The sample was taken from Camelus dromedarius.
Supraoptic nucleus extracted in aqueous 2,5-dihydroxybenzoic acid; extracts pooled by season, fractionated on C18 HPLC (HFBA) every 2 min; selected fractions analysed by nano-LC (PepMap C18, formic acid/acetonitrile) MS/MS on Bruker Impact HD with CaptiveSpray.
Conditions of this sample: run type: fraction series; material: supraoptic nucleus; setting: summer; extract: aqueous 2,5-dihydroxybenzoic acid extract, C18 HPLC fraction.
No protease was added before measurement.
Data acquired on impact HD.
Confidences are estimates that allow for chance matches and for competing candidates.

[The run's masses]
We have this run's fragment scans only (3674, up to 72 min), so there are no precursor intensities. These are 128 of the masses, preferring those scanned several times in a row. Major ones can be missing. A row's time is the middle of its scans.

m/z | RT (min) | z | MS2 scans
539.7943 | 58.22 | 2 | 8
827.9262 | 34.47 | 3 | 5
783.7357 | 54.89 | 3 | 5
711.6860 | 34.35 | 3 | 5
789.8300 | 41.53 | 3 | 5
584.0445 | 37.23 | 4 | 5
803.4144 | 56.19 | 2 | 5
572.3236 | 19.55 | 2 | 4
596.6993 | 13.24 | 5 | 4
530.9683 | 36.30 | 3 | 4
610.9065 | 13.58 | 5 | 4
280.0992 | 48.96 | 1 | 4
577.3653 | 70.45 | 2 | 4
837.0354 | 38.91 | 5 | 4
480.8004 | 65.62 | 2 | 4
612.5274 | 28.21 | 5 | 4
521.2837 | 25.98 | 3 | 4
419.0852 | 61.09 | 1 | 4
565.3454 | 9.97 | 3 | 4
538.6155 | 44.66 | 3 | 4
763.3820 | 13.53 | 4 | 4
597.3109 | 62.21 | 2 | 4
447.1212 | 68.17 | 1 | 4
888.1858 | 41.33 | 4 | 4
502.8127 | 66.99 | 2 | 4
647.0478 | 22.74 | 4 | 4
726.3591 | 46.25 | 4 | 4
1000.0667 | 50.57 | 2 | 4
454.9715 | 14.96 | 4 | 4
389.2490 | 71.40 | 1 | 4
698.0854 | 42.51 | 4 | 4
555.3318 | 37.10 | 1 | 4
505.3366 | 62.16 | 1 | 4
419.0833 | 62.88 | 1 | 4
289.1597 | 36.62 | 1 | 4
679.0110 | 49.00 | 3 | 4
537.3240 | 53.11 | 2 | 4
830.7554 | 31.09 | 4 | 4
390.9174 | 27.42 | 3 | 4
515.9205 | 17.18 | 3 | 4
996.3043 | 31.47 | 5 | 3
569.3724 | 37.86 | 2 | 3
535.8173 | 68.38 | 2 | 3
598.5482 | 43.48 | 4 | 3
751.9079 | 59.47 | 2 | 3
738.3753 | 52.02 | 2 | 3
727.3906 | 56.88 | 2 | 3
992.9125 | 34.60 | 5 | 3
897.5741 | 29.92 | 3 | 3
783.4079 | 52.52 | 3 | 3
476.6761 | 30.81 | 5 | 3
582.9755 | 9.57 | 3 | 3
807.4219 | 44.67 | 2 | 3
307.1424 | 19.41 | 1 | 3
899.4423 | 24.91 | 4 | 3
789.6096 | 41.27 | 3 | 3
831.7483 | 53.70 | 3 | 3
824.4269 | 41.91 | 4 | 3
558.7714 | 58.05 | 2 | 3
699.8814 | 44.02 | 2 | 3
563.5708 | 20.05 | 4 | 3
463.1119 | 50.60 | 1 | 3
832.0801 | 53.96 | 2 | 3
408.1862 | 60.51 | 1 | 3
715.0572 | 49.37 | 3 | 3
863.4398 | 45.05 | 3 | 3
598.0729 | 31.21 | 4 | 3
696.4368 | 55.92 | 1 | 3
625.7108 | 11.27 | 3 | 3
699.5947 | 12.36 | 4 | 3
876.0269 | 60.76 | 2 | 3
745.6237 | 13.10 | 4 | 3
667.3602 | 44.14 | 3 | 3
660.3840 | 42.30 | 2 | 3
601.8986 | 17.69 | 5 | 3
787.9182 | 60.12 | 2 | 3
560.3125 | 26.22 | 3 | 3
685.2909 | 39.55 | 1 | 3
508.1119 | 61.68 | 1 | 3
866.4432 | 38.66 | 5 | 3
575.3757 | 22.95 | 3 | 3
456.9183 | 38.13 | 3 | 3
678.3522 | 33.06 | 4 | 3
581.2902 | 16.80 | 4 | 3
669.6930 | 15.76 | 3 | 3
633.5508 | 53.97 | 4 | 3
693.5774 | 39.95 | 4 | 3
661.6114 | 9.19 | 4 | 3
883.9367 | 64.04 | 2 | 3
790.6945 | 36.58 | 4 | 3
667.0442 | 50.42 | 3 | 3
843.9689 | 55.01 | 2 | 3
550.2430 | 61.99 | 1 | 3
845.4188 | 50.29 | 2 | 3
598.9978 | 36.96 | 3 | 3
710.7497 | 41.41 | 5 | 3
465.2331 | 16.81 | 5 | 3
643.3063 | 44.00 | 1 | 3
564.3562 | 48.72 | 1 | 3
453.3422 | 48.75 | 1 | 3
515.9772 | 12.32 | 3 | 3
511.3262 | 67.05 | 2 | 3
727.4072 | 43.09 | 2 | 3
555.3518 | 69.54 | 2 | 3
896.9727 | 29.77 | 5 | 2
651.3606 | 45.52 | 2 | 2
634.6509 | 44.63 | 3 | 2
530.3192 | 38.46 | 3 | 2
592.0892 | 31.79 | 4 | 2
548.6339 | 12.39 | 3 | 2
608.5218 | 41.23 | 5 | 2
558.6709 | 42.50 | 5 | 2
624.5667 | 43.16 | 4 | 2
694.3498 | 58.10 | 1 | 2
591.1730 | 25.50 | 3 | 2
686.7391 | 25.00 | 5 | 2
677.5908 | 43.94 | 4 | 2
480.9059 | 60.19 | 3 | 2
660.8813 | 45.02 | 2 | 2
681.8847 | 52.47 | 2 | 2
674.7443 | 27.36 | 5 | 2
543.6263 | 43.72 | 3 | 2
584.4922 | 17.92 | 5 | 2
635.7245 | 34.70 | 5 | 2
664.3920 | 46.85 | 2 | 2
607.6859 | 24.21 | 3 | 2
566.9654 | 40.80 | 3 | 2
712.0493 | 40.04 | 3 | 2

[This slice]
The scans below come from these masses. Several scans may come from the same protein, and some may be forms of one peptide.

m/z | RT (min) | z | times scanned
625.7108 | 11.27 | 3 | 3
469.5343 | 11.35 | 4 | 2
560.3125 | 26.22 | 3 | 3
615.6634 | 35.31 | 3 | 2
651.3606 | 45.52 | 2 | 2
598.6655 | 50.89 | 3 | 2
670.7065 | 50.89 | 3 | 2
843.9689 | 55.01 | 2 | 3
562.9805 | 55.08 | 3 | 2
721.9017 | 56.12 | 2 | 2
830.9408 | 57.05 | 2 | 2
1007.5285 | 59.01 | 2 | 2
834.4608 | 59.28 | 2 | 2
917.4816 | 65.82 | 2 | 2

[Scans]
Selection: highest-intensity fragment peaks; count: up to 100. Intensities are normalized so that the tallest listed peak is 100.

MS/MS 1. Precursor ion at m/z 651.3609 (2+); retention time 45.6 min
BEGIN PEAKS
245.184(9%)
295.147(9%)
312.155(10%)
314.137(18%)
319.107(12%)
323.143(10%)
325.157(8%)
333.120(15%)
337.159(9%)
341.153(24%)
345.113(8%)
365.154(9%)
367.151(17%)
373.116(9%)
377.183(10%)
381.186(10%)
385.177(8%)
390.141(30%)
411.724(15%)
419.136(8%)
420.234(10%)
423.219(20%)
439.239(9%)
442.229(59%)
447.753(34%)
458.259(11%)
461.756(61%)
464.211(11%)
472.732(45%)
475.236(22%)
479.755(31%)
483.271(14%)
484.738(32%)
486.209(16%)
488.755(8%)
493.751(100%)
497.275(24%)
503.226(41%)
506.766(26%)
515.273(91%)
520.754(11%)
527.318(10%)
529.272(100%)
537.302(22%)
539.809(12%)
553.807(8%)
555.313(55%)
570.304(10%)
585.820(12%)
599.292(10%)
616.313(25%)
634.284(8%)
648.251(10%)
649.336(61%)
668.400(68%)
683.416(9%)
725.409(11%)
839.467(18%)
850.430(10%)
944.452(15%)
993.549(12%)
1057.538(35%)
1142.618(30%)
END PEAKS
Top hit: PDTKLIGNM(ox)ALL
Reliability: high
Next best: none in contention
Fragment ions: 245.18 y2, 314.14 b3, 319.11 internal-GNM(ox), 333.12 internal-NM(ox)A, 390.14 internal-GNM(ox)A, 411.72 b8-NH3^2+, 420.23 b8^2+, 442.23 b4, 458.26 internal-DTKL, 484.74 b9-H2O^2+, 493.75 b9^2+, 520.75 b10-NH3^2+, 527.32 a5, 529.27 b10^2+, 537.30 b5-H2O, 555.31 b5, 585.82 b11^2+, 668.40 b6, 725.41 b7, 839.47 b8, 1057.54 b10

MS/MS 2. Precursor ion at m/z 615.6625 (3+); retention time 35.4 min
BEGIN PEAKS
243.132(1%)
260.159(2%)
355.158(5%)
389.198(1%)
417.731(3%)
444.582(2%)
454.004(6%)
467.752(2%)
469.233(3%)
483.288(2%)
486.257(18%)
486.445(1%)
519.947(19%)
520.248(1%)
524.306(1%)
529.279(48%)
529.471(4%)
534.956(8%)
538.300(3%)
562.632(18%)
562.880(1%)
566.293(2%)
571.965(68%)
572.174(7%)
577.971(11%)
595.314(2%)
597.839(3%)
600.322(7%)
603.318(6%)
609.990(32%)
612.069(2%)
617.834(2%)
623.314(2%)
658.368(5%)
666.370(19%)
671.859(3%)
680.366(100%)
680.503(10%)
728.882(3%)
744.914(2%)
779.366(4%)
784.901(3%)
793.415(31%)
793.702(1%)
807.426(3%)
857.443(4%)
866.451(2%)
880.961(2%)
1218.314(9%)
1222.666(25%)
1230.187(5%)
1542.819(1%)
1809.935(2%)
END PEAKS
Top hit: VRTGTYRQLFHPEQL
Reliability: high
Next best: none in contention
Fragment ions: 243.13 y2-NH3, 260.16 y2, 355.16 internal-PEQ, 389.20 y3, 417.73 b7^2+, 469.23 y4-NH3, 486.26 y4, 538.30 b9^2+, 603.32 b10-NH3^2+, 609.99 parent-NH3^3+, 623.31 y5, 671.86 b11-NH3^2+, 680.37 b11^2+, 728.88 b12^2+, 784.90 b13-NH3^2+, 793.42 b13^2+, 857.44 b14^2+, 1222.67 b10

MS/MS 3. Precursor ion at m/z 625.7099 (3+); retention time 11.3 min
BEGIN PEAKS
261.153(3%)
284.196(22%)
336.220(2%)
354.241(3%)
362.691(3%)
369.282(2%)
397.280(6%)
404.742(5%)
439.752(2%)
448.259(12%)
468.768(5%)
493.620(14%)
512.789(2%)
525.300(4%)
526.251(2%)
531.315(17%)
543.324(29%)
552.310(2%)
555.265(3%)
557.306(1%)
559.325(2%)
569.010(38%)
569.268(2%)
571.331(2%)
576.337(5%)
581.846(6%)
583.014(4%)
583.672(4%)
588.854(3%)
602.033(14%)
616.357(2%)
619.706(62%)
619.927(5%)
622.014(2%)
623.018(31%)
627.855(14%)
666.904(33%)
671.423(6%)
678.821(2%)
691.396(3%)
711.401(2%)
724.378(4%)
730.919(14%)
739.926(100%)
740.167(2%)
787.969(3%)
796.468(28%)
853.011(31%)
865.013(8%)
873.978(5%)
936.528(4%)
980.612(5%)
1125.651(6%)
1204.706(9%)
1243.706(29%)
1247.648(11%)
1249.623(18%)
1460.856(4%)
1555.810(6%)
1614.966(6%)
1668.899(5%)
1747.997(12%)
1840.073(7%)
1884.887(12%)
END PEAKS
Top hit: AVLLPKKTESHKPGKNK
Reliability: high
Next best: none in contention
Fragment ions: 261.15 y2, 284.20 b3, 397.28 b4, 404.74 y7^2+, 439.75 y8-NH3^2+, 448.26 y8^2+, 512.79 y9^2+, 531.32 y14^3+, 543.32 y5, 569.01 y15^3+, 602.03 y16^3+, 619.71 parent-H2O^3+, 666.90 b12^2+, 671.42 y6, 691.40 y12^2+, 730.92 y13-H2O^2+, 739.93 y13^2+, 796.47 y14^2+, 853.01 y15^2+, 865.01 b16^2+, 980.61 b9, 1204.71 b11, 1614.97 b15

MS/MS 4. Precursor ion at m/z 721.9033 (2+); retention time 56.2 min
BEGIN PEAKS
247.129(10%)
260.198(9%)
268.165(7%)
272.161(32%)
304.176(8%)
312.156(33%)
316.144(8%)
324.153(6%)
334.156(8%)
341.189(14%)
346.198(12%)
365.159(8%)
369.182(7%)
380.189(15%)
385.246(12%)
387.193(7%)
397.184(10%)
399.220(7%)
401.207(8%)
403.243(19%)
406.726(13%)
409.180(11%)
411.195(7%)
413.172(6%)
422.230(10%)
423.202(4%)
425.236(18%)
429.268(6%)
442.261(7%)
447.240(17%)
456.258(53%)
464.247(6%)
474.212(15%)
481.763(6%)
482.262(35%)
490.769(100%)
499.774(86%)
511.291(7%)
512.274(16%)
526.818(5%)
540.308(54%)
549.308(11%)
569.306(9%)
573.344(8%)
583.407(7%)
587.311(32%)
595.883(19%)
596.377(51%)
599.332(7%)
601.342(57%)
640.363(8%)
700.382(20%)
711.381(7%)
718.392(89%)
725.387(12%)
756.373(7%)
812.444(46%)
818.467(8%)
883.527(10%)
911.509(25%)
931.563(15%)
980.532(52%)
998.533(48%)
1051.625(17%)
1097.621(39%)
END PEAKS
Top hit: FRVPTPNVSVVDL
Reliability: high
Next best: none in contention
Fragment ions: 247.13 y2, 304.18 b2, 341.19 b6-NH3^2+, 346.20 y3, 385.25 internal-VSVV, 403.24 b3, 406.73 b7^2+, 456.26 b8^2+, 490.77 b9-H2O^2+, 499.77 b9^2+, 540.31 b10-H2O^2+, 549.31 b10^2+, 601.34 b5, 812.44 b7, 911.51 b8, 980.53 b9-H2O, 998.53 b9, 1097.62 b10

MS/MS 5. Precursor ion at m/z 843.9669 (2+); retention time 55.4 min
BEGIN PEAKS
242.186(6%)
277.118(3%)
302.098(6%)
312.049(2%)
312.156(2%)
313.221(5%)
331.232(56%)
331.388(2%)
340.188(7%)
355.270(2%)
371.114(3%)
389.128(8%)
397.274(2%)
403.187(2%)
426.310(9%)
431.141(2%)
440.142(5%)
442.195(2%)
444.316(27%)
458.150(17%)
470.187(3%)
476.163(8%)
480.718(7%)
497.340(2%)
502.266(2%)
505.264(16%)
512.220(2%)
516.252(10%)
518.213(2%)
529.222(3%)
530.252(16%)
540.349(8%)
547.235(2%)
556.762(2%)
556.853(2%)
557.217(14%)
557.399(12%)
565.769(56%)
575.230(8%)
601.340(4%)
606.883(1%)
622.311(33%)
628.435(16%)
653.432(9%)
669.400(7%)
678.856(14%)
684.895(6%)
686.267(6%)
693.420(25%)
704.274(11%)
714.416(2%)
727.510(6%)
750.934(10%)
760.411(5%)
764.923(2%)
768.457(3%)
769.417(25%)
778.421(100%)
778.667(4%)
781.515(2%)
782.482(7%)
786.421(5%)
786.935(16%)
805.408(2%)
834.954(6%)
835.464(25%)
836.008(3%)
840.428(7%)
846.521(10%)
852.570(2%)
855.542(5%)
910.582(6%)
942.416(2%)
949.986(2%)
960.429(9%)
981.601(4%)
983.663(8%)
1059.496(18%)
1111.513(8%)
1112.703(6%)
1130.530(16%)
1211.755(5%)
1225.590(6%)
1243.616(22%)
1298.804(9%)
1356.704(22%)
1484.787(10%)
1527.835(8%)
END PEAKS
Top hit: DADSSVEKQVALLKAL
Reliability: high
Next best: none in contention
Fragment ions: 242.19 internal-LK, 302.10 b3, 313.22 y3-H2O, 331.23 y3, 355.27 internal-LLK, 371.11 b4-H2O, 389.13 b4, 426.31 y4-H2O, 444.32 y4, 458.15 b5-H2O, 476.16 b5, 480.72 b9^2+, 530.25 b10^2+, 547.24 a6, 556.76 b11-H2O^2+, 556.85 y10^2+, 557.22 b6-H2O, 557.40 y5, 565.77 b11^2+, 575.23 b6, 622.31 b12^2+, 628.44 y6, 678.86 b13^2+, 686.27 b7-H2O, 693.42 y13^2+, 704.27 b7, 727.51 y7, 750.93 y14^2+, 769.42 b15-H2O^2+, 778.42 b15^2+, 834.95 parent-H2O^2+, 835.46 parent-NH3^2+, 942.42 b9-H2O, 960.43 b9, 983.66 y9, 1059.50 b10, 1112.70 y10, 1130.53 b11, 1211.76 y11, 1225.59 b12-H2O, 1243.62 b12, 1298.80 y12, 1356.70 b13, 1484.79 b14

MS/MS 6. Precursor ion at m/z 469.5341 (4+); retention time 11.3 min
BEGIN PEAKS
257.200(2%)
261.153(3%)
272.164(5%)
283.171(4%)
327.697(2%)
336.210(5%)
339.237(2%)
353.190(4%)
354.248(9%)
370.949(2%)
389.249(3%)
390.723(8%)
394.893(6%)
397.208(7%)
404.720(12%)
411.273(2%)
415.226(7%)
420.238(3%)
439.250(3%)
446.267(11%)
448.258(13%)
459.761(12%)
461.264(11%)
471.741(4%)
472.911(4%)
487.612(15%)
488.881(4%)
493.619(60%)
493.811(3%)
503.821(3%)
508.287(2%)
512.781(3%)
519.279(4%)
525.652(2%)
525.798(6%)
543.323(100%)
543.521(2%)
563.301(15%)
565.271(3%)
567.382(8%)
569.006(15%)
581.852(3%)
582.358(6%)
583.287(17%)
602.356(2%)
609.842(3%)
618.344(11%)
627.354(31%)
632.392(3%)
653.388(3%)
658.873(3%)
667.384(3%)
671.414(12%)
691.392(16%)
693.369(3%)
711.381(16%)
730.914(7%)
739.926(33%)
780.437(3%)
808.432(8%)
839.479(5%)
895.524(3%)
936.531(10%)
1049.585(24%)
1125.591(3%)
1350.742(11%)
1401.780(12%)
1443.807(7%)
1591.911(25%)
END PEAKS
Same neutral mass as scan 3, in a different charge state and at about the same time. Recurring here: that scan's y2, y5, y6, y8^2+, y9^2+, y12^2+, y13^2+ and y15^3+.
Top hit: AVLLPKKTESHKPGKNK
Reliability: high
Next best: none in contention
Fragment ions: 261.15 y2, 272.16 y5^2+, 327.70 y6-NH3^2+, 336.21 y6^2+, 339.24 internal-LPK, 353.19 internal-SHK, 354.25 internal-PKK, 389.25 y3, 439.25 y8-H2O^2+, 446.27 y4, 448.26 y8^2+, 461.26 y12^3+, 493.62 y13^3+, 512.78 y9^2+, 543.32 y5, 563.30 y10^2+, 569.01 y15^3+, 618.34 y11-H2O^2+, 627.35 y11^2+, 671.41 y6, 691.39 y12^2+, 730.91 y13-H2O^2+, 739.93 y13^2+, 895.52 y8, 1125.59 y10, 1591.91 y14

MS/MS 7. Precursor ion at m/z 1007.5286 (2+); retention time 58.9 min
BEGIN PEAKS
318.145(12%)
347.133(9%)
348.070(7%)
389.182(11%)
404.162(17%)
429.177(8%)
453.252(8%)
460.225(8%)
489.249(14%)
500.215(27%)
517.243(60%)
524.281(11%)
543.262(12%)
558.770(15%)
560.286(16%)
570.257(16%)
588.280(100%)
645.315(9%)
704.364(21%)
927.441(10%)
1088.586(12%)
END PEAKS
Top hit: AQM(ox)GLAPLEGIGRPEQALF
Reliability: medium
Next best: none in contention
Fragment ions: 318.15 internal-M(ox)GL, 347.13 b3, 389.18 internal-M(ox)GLA, 404.16 b4, 489.25 a5, 500.22 b5-NH3, 517.24 b5, 524.28 b6-CH4SO, 560.29 a6, 588.28 b6, 704.36 y6

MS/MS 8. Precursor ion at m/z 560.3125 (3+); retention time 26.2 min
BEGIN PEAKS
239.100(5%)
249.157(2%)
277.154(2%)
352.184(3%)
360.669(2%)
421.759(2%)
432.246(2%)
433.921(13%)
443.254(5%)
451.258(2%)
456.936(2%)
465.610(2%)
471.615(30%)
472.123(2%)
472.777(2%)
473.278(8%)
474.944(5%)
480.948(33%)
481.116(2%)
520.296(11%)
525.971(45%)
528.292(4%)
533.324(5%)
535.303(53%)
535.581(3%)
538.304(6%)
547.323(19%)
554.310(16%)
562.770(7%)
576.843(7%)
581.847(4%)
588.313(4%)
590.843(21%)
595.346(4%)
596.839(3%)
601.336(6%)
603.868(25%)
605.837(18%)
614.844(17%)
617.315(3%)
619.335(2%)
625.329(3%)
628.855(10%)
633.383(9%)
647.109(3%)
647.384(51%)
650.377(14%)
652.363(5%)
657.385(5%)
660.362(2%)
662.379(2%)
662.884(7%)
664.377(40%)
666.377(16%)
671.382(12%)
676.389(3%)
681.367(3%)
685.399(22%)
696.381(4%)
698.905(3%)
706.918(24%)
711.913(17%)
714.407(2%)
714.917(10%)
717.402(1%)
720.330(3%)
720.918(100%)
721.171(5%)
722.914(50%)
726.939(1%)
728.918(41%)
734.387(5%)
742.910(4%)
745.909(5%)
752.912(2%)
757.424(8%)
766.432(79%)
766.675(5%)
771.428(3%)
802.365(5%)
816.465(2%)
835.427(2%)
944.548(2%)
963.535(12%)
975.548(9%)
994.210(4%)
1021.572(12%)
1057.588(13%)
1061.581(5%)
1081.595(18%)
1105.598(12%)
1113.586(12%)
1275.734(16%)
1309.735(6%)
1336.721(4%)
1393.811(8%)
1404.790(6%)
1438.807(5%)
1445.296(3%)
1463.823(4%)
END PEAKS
Top hit: FSLTRETKKHVLYG
Reliability: high
Next best: none in contention
Fragment ions: 239.10 y2, 352.18 y3, 451.26 y4, 473.28 y8^2+, 554.31 parent-H2O^3+, 588.31 y5, 605.84 b10-H2O^2+, 614.84 b10^2+, 664.38 b11^2+, 666.38 y11^2+, 711.91 b12-H2O^2+, 714.41 y12-NH3^2+, 720.92 b12^2+, 722.91 y12^2+, 734.39 b6, 757.42 y13-H2O^2+, 766.43 y13^2+, 835.43 b7, 963.54 b8, 1309.74 b11-H2O

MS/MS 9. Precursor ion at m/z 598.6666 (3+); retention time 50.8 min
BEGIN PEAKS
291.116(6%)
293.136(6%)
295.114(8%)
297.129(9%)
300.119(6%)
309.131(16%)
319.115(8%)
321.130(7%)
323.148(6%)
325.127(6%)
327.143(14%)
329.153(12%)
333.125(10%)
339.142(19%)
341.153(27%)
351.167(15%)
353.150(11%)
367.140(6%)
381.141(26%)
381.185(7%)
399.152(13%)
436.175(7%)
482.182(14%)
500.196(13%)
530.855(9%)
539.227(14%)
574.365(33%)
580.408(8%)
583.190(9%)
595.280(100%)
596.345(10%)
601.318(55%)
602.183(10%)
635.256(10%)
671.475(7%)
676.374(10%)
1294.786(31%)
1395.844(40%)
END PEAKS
Top hit: (pyro)-QASETFSGFGKKIGLLK
Reliability: fairly high
Next best: none in contention
Fragment ions: 381.14 b4-H2O, 399.15 b4, 482.18 b5-H2O, 500.20 b5, 530.86 y10^2+, 574.37 y11^2+, 671.48 y6, 1294.79 y12, 1395.84 y13

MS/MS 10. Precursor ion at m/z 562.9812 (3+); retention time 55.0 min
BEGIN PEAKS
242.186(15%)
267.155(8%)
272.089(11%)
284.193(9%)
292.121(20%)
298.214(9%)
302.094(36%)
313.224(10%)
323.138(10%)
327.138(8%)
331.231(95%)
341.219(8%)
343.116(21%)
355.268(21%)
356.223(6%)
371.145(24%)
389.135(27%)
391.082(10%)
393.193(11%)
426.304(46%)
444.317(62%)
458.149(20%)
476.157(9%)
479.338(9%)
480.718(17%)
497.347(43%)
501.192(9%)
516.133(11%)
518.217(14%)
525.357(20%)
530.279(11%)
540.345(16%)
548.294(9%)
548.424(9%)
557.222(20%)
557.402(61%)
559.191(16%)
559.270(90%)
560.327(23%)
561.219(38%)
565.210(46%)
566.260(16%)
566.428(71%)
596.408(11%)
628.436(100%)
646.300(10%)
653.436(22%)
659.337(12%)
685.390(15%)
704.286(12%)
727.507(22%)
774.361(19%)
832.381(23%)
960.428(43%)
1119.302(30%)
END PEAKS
Same neutral mass as scan 5, in a different charge state and at about the same time. The peaks in common include scan 5's b7, b9, b9^2+, y3, y4, y5, y6 and y7.
Top hit: DADSSVEKQVALLKAL
Reliability: high
Next best: none in contention
Fragment ions: 242.19 internal-LK, 298.21 internal-ALL, 302.09 b3, 313.22 y3-H2O, 331.23 y3, 355.27 internal-LLK, 389.14 b4, 426.30 y4-H2O, 444.32 y4, 458.15 b5-H2O, 476.16 b5, 480.72 b9^2+, 557.22 b6-H2O, 557.40 y5, 628.44 y6, 704.29 b7, 727.51 y7, 832.38 b8, 960.43 b9

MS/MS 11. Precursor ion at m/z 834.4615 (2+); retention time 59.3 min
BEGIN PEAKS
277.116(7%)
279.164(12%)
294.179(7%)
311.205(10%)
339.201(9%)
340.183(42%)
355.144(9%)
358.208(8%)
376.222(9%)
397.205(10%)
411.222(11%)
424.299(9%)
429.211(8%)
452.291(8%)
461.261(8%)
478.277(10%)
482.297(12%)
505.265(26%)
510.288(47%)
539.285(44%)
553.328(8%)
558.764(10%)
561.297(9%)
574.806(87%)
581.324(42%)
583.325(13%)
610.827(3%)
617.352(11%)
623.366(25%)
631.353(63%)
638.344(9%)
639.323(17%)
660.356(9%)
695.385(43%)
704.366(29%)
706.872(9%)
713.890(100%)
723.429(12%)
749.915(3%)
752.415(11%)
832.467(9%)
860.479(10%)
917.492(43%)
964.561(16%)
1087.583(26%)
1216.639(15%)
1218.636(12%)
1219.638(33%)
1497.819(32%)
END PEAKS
Top hit: GLAPLEGIGRPEQALF
Reliability: high
Next best: none in contention
Fragment ions: 339.20 b4, 452.29 b5, 478.28 y4, 539.29 internal-PEQAL, 581.32 b6, 638.34 b7, 695.39 b14^2+, 704.37 y6, 713.89 y13^2+, 860.48 y7, 917.49 y8, 964.56 b10, 1087.58 y10, 1216.64 y11, 1497.82 y14

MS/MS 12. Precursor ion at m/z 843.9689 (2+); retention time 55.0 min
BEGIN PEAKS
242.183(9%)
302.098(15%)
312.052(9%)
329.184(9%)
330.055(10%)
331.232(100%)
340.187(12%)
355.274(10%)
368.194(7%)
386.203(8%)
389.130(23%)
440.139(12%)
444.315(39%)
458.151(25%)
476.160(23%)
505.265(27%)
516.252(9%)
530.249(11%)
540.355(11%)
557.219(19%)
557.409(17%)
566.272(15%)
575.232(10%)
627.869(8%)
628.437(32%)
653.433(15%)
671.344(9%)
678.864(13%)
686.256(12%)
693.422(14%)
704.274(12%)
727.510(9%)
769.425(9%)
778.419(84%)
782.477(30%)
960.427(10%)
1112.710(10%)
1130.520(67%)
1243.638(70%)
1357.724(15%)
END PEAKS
The same neutral mass as scan 10, in a different charge state and at about the same time. Recurring here: scan 10's b5, b7, b9, y3, y4, y5, y6 and y7.
Top hit: DADSSVEKQVALLKAL
Reliability: high
Next best: none in contention
Fragment ions: 302.10 b3, 331.23 y3, 368.19 internal-EKQ-H2O, 386.20 internal-EKQ, 389.13 b4, 444.32 y4, 458.15 b5-H2O, 476.16 b5, 530.25 b10^2+, 557.22 b6-H2O, 557.41 y5, 575.23 b6, 628.44 y6, 678.86 b13^2+, 686.26 b7-H2O, 693.42 y13^2+, 704.27 b7, 727.51 y7, 769.43 b15-H2O^2+, 778.42 b15^2+, 960.43 b9, 1112.71 y10, 1130.52 b11, 1243.64 b12

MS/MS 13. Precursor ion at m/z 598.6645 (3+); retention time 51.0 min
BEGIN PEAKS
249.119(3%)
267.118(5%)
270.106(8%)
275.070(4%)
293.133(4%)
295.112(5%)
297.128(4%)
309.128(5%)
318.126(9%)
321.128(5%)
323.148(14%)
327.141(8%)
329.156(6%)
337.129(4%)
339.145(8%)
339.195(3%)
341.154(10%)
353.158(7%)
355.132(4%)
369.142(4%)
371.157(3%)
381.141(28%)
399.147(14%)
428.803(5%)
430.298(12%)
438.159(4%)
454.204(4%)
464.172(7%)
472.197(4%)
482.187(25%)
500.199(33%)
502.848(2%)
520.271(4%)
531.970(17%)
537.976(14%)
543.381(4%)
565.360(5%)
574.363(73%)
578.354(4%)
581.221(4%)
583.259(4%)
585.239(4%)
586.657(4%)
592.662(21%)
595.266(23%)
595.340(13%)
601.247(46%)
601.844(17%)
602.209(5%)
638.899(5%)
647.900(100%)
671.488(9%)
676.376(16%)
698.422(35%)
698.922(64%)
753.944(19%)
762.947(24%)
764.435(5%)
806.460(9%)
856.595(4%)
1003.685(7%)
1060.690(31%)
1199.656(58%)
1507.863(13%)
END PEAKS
Same precursor as scan 9 and at about the same time. Shared peaks include scan 9's b4, b5, y6 and y11^2+.
Top hit: (pyro)-QASETFSGFGKKIGLLK
Reliability: high
Next best: none in contention
Fragment ions: 270.11 b3, 371.16 a4, 381.14 b4-H2O, 399.15 b4, 428.80 y8^2+, 430.30 y4, 482.19 b5-H2O, 500.20 b5, 537.98 y15^3+, 543.38 y5, 565.36 y11-H2O^2+, 574.36 y11^2+, 592.66 parent-H2O^3+, 638.90 y12-H2O^2+, 647.90 y12^2+, 671.49 y6, 698.42 y13^2+, 753.94 y14-H2O^2+, 762.95 y14^2+, 806.46 y15^2+, 856.60 y8, 1003.69 y9, 1060.69 y10, 1507.86 y14-NH3

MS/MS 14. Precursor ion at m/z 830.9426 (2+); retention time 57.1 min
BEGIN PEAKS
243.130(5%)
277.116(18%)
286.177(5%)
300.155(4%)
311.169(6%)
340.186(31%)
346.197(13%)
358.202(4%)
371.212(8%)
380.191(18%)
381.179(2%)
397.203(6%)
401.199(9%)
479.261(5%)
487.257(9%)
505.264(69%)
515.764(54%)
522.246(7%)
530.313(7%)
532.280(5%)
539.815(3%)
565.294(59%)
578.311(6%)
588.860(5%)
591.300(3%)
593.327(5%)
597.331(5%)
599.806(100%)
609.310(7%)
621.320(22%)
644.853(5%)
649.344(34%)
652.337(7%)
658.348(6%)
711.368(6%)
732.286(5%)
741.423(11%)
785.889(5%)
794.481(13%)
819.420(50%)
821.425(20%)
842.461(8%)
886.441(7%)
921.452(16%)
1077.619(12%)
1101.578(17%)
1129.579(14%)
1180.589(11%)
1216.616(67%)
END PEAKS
Against scan 4, the neutral mass is about 218.08 Da heavier. The peaks in common include that scan's y3. Moved by the same mass, divided by the ion's charge: that scan's b2 to 522.25 (b4 here), b3 to 621.32 (b5 here), b5 to 819.42 (b7 here), b7^2+ to 515.76 (b9^2+ here), b8 to 1129.58 (b10 here).
Top hit: M(ox)AFRVPTPNVSVVDL
Reliability: high
Next best: none in contention
Fragment ions: 286.18 internal-VSV, 311.17 internal-PNV, 346.20 y3, 515.76 b9^2+, 522.25 b4, 565.29 b10^2+, 593.33 a5, 599.81 b11-H2O^2+, 621.32 b5, 649.34 b12-H2O^2+, 658.35 b12^2+, 819.42 b7, 842.46 y8, 1129.58 b10, 1216.62 b11

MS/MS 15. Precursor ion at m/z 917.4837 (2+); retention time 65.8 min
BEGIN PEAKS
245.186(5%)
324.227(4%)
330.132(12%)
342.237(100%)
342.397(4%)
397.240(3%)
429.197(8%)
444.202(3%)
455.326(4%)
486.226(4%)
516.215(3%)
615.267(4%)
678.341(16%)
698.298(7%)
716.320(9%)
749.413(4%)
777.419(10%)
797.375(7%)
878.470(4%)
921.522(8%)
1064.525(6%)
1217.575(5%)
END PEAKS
Top hit: DDVVGETVGKTDYIPLL
Reliability: high
Next best: none in contention
Fragment ions: 245.19 y2, 330.13 b3, 342.24 y3, 429.20 b4, 455.33 y4, 486.23 b5, 615.27 b6, 698.30 b7-H2O, 716.32 b7, 797.38 b8-H2O

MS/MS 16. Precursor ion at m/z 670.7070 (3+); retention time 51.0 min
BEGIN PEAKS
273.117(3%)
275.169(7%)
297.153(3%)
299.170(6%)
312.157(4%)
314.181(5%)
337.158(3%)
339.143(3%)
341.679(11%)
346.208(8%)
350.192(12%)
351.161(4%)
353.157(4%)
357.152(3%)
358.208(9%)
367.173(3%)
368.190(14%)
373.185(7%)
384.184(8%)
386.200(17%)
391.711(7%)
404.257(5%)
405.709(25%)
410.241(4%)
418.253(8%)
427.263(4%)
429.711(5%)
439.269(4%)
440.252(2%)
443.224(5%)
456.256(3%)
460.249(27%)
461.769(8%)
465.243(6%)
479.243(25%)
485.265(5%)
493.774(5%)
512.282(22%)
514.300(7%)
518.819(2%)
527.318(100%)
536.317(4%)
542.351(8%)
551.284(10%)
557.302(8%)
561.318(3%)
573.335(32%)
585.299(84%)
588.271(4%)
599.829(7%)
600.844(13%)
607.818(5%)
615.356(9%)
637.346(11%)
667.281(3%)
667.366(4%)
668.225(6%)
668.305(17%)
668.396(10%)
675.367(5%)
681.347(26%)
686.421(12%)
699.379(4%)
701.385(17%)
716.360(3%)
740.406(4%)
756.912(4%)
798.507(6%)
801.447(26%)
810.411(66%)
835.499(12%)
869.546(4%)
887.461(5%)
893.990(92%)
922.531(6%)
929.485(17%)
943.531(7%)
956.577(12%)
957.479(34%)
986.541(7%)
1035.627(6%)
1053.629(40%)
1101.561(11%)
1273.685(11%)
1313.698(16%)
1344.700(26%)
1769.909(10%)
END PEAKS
Top hit: EREAVPQFPSAQKPLLSL
Reliability: fairly high
Next best: none in contention
Fragment ions: 341.68 b6^2+, 373.19 internal-PQF, 405.71 b7^2+, 456.26 internal-REAV, 479.24 b8^2+, 512.28 internal-PSAQK, 527.32 y10^2+, 542.35 y5, 557.30 a5, 585.30 b5, 798.51 y7, 810.41 b7, 869.55 y8, 929.49 a8, 956.58 y9, 957.48 b8, 1035.63 y10-H2O, 1053.63 y10

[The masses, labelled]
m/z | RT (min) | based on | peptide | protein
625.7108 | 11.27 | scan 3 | AVLLPKKTESHKPGKNK | Histone H2A (A0A5N4CPQ6)
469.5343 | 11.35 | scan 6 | AVLLPKKTESHKPGKNK | Histone H2A (A0A5N4CPQ6)
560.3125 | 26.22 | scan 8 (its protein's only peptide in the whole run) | FSLTRETKKHVLYG | Thy-1 membrane glycoprotein (A0A5N4C7D9) (rests on one peptide)
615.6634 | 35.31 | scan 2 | VRTGTYRQLFHPEQL | Tubulin alpha chain (A0A5N4DF99)
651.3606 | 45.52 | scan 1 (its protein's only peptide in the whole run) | PDTKLIGNM(ox)ALL | Actin-related protein 2/3 complex subunit 3 (A0A5N4C997) (rests on one peptide)
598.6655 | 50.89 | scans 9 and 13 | (pyro)-QASETFSGFGKKIGLLK | Adipogenesis regulatory factor (A0A5N4DJ89)
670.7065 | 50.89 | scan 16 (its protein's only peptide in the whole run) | EREAVPQFPSAQKPLLSL | Protein tweety homolog (A0A5N4DRA2) (rests on one peptide)
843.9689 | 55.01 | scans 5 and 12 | DADSSVEKQVALLKAL | Protachykinin-1 (A0A5N4E050)
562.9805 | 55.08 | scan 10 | DADSSVEKQVALLKAL | Protachykinin-1 (A0A5N4E050)
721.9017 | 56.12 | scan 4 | FRVPTPNVSVVDL | Glyceraldehyde-3-phosphate dehydrogenase (A0A5N4C6U9)
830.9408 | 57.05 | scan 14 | M(ox)AFRVPTPNVSVVDL | Glyceraldehyde-3-phosphate dehydrogenase (A0A5N4C6U9)
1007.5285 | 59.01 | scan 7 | AQM(ox)GLAPLEGIGRPEQALF (uncertain) | Agouti-related protein (A0A5N4DUM5), if the peptide is right
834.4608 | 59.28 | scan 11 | GLAPLEGIGRPEQALF | Agouti-related protein (A0A5N4DUM5)
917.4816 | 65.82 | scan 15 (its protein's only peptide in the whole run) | DDVVGETVGKTDYIPLL | Microtubule-associated protein 4 (A0A5N4D0H6) (rests on one peptide)

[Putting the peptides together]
- Scans 4 and 14: 2 peptides of Glyceraldehyde-3-phosphate dehydrogenase (Cadr_000029373, A0A5N4C6U9). These scans cover residues 231-245 of its 335 residues.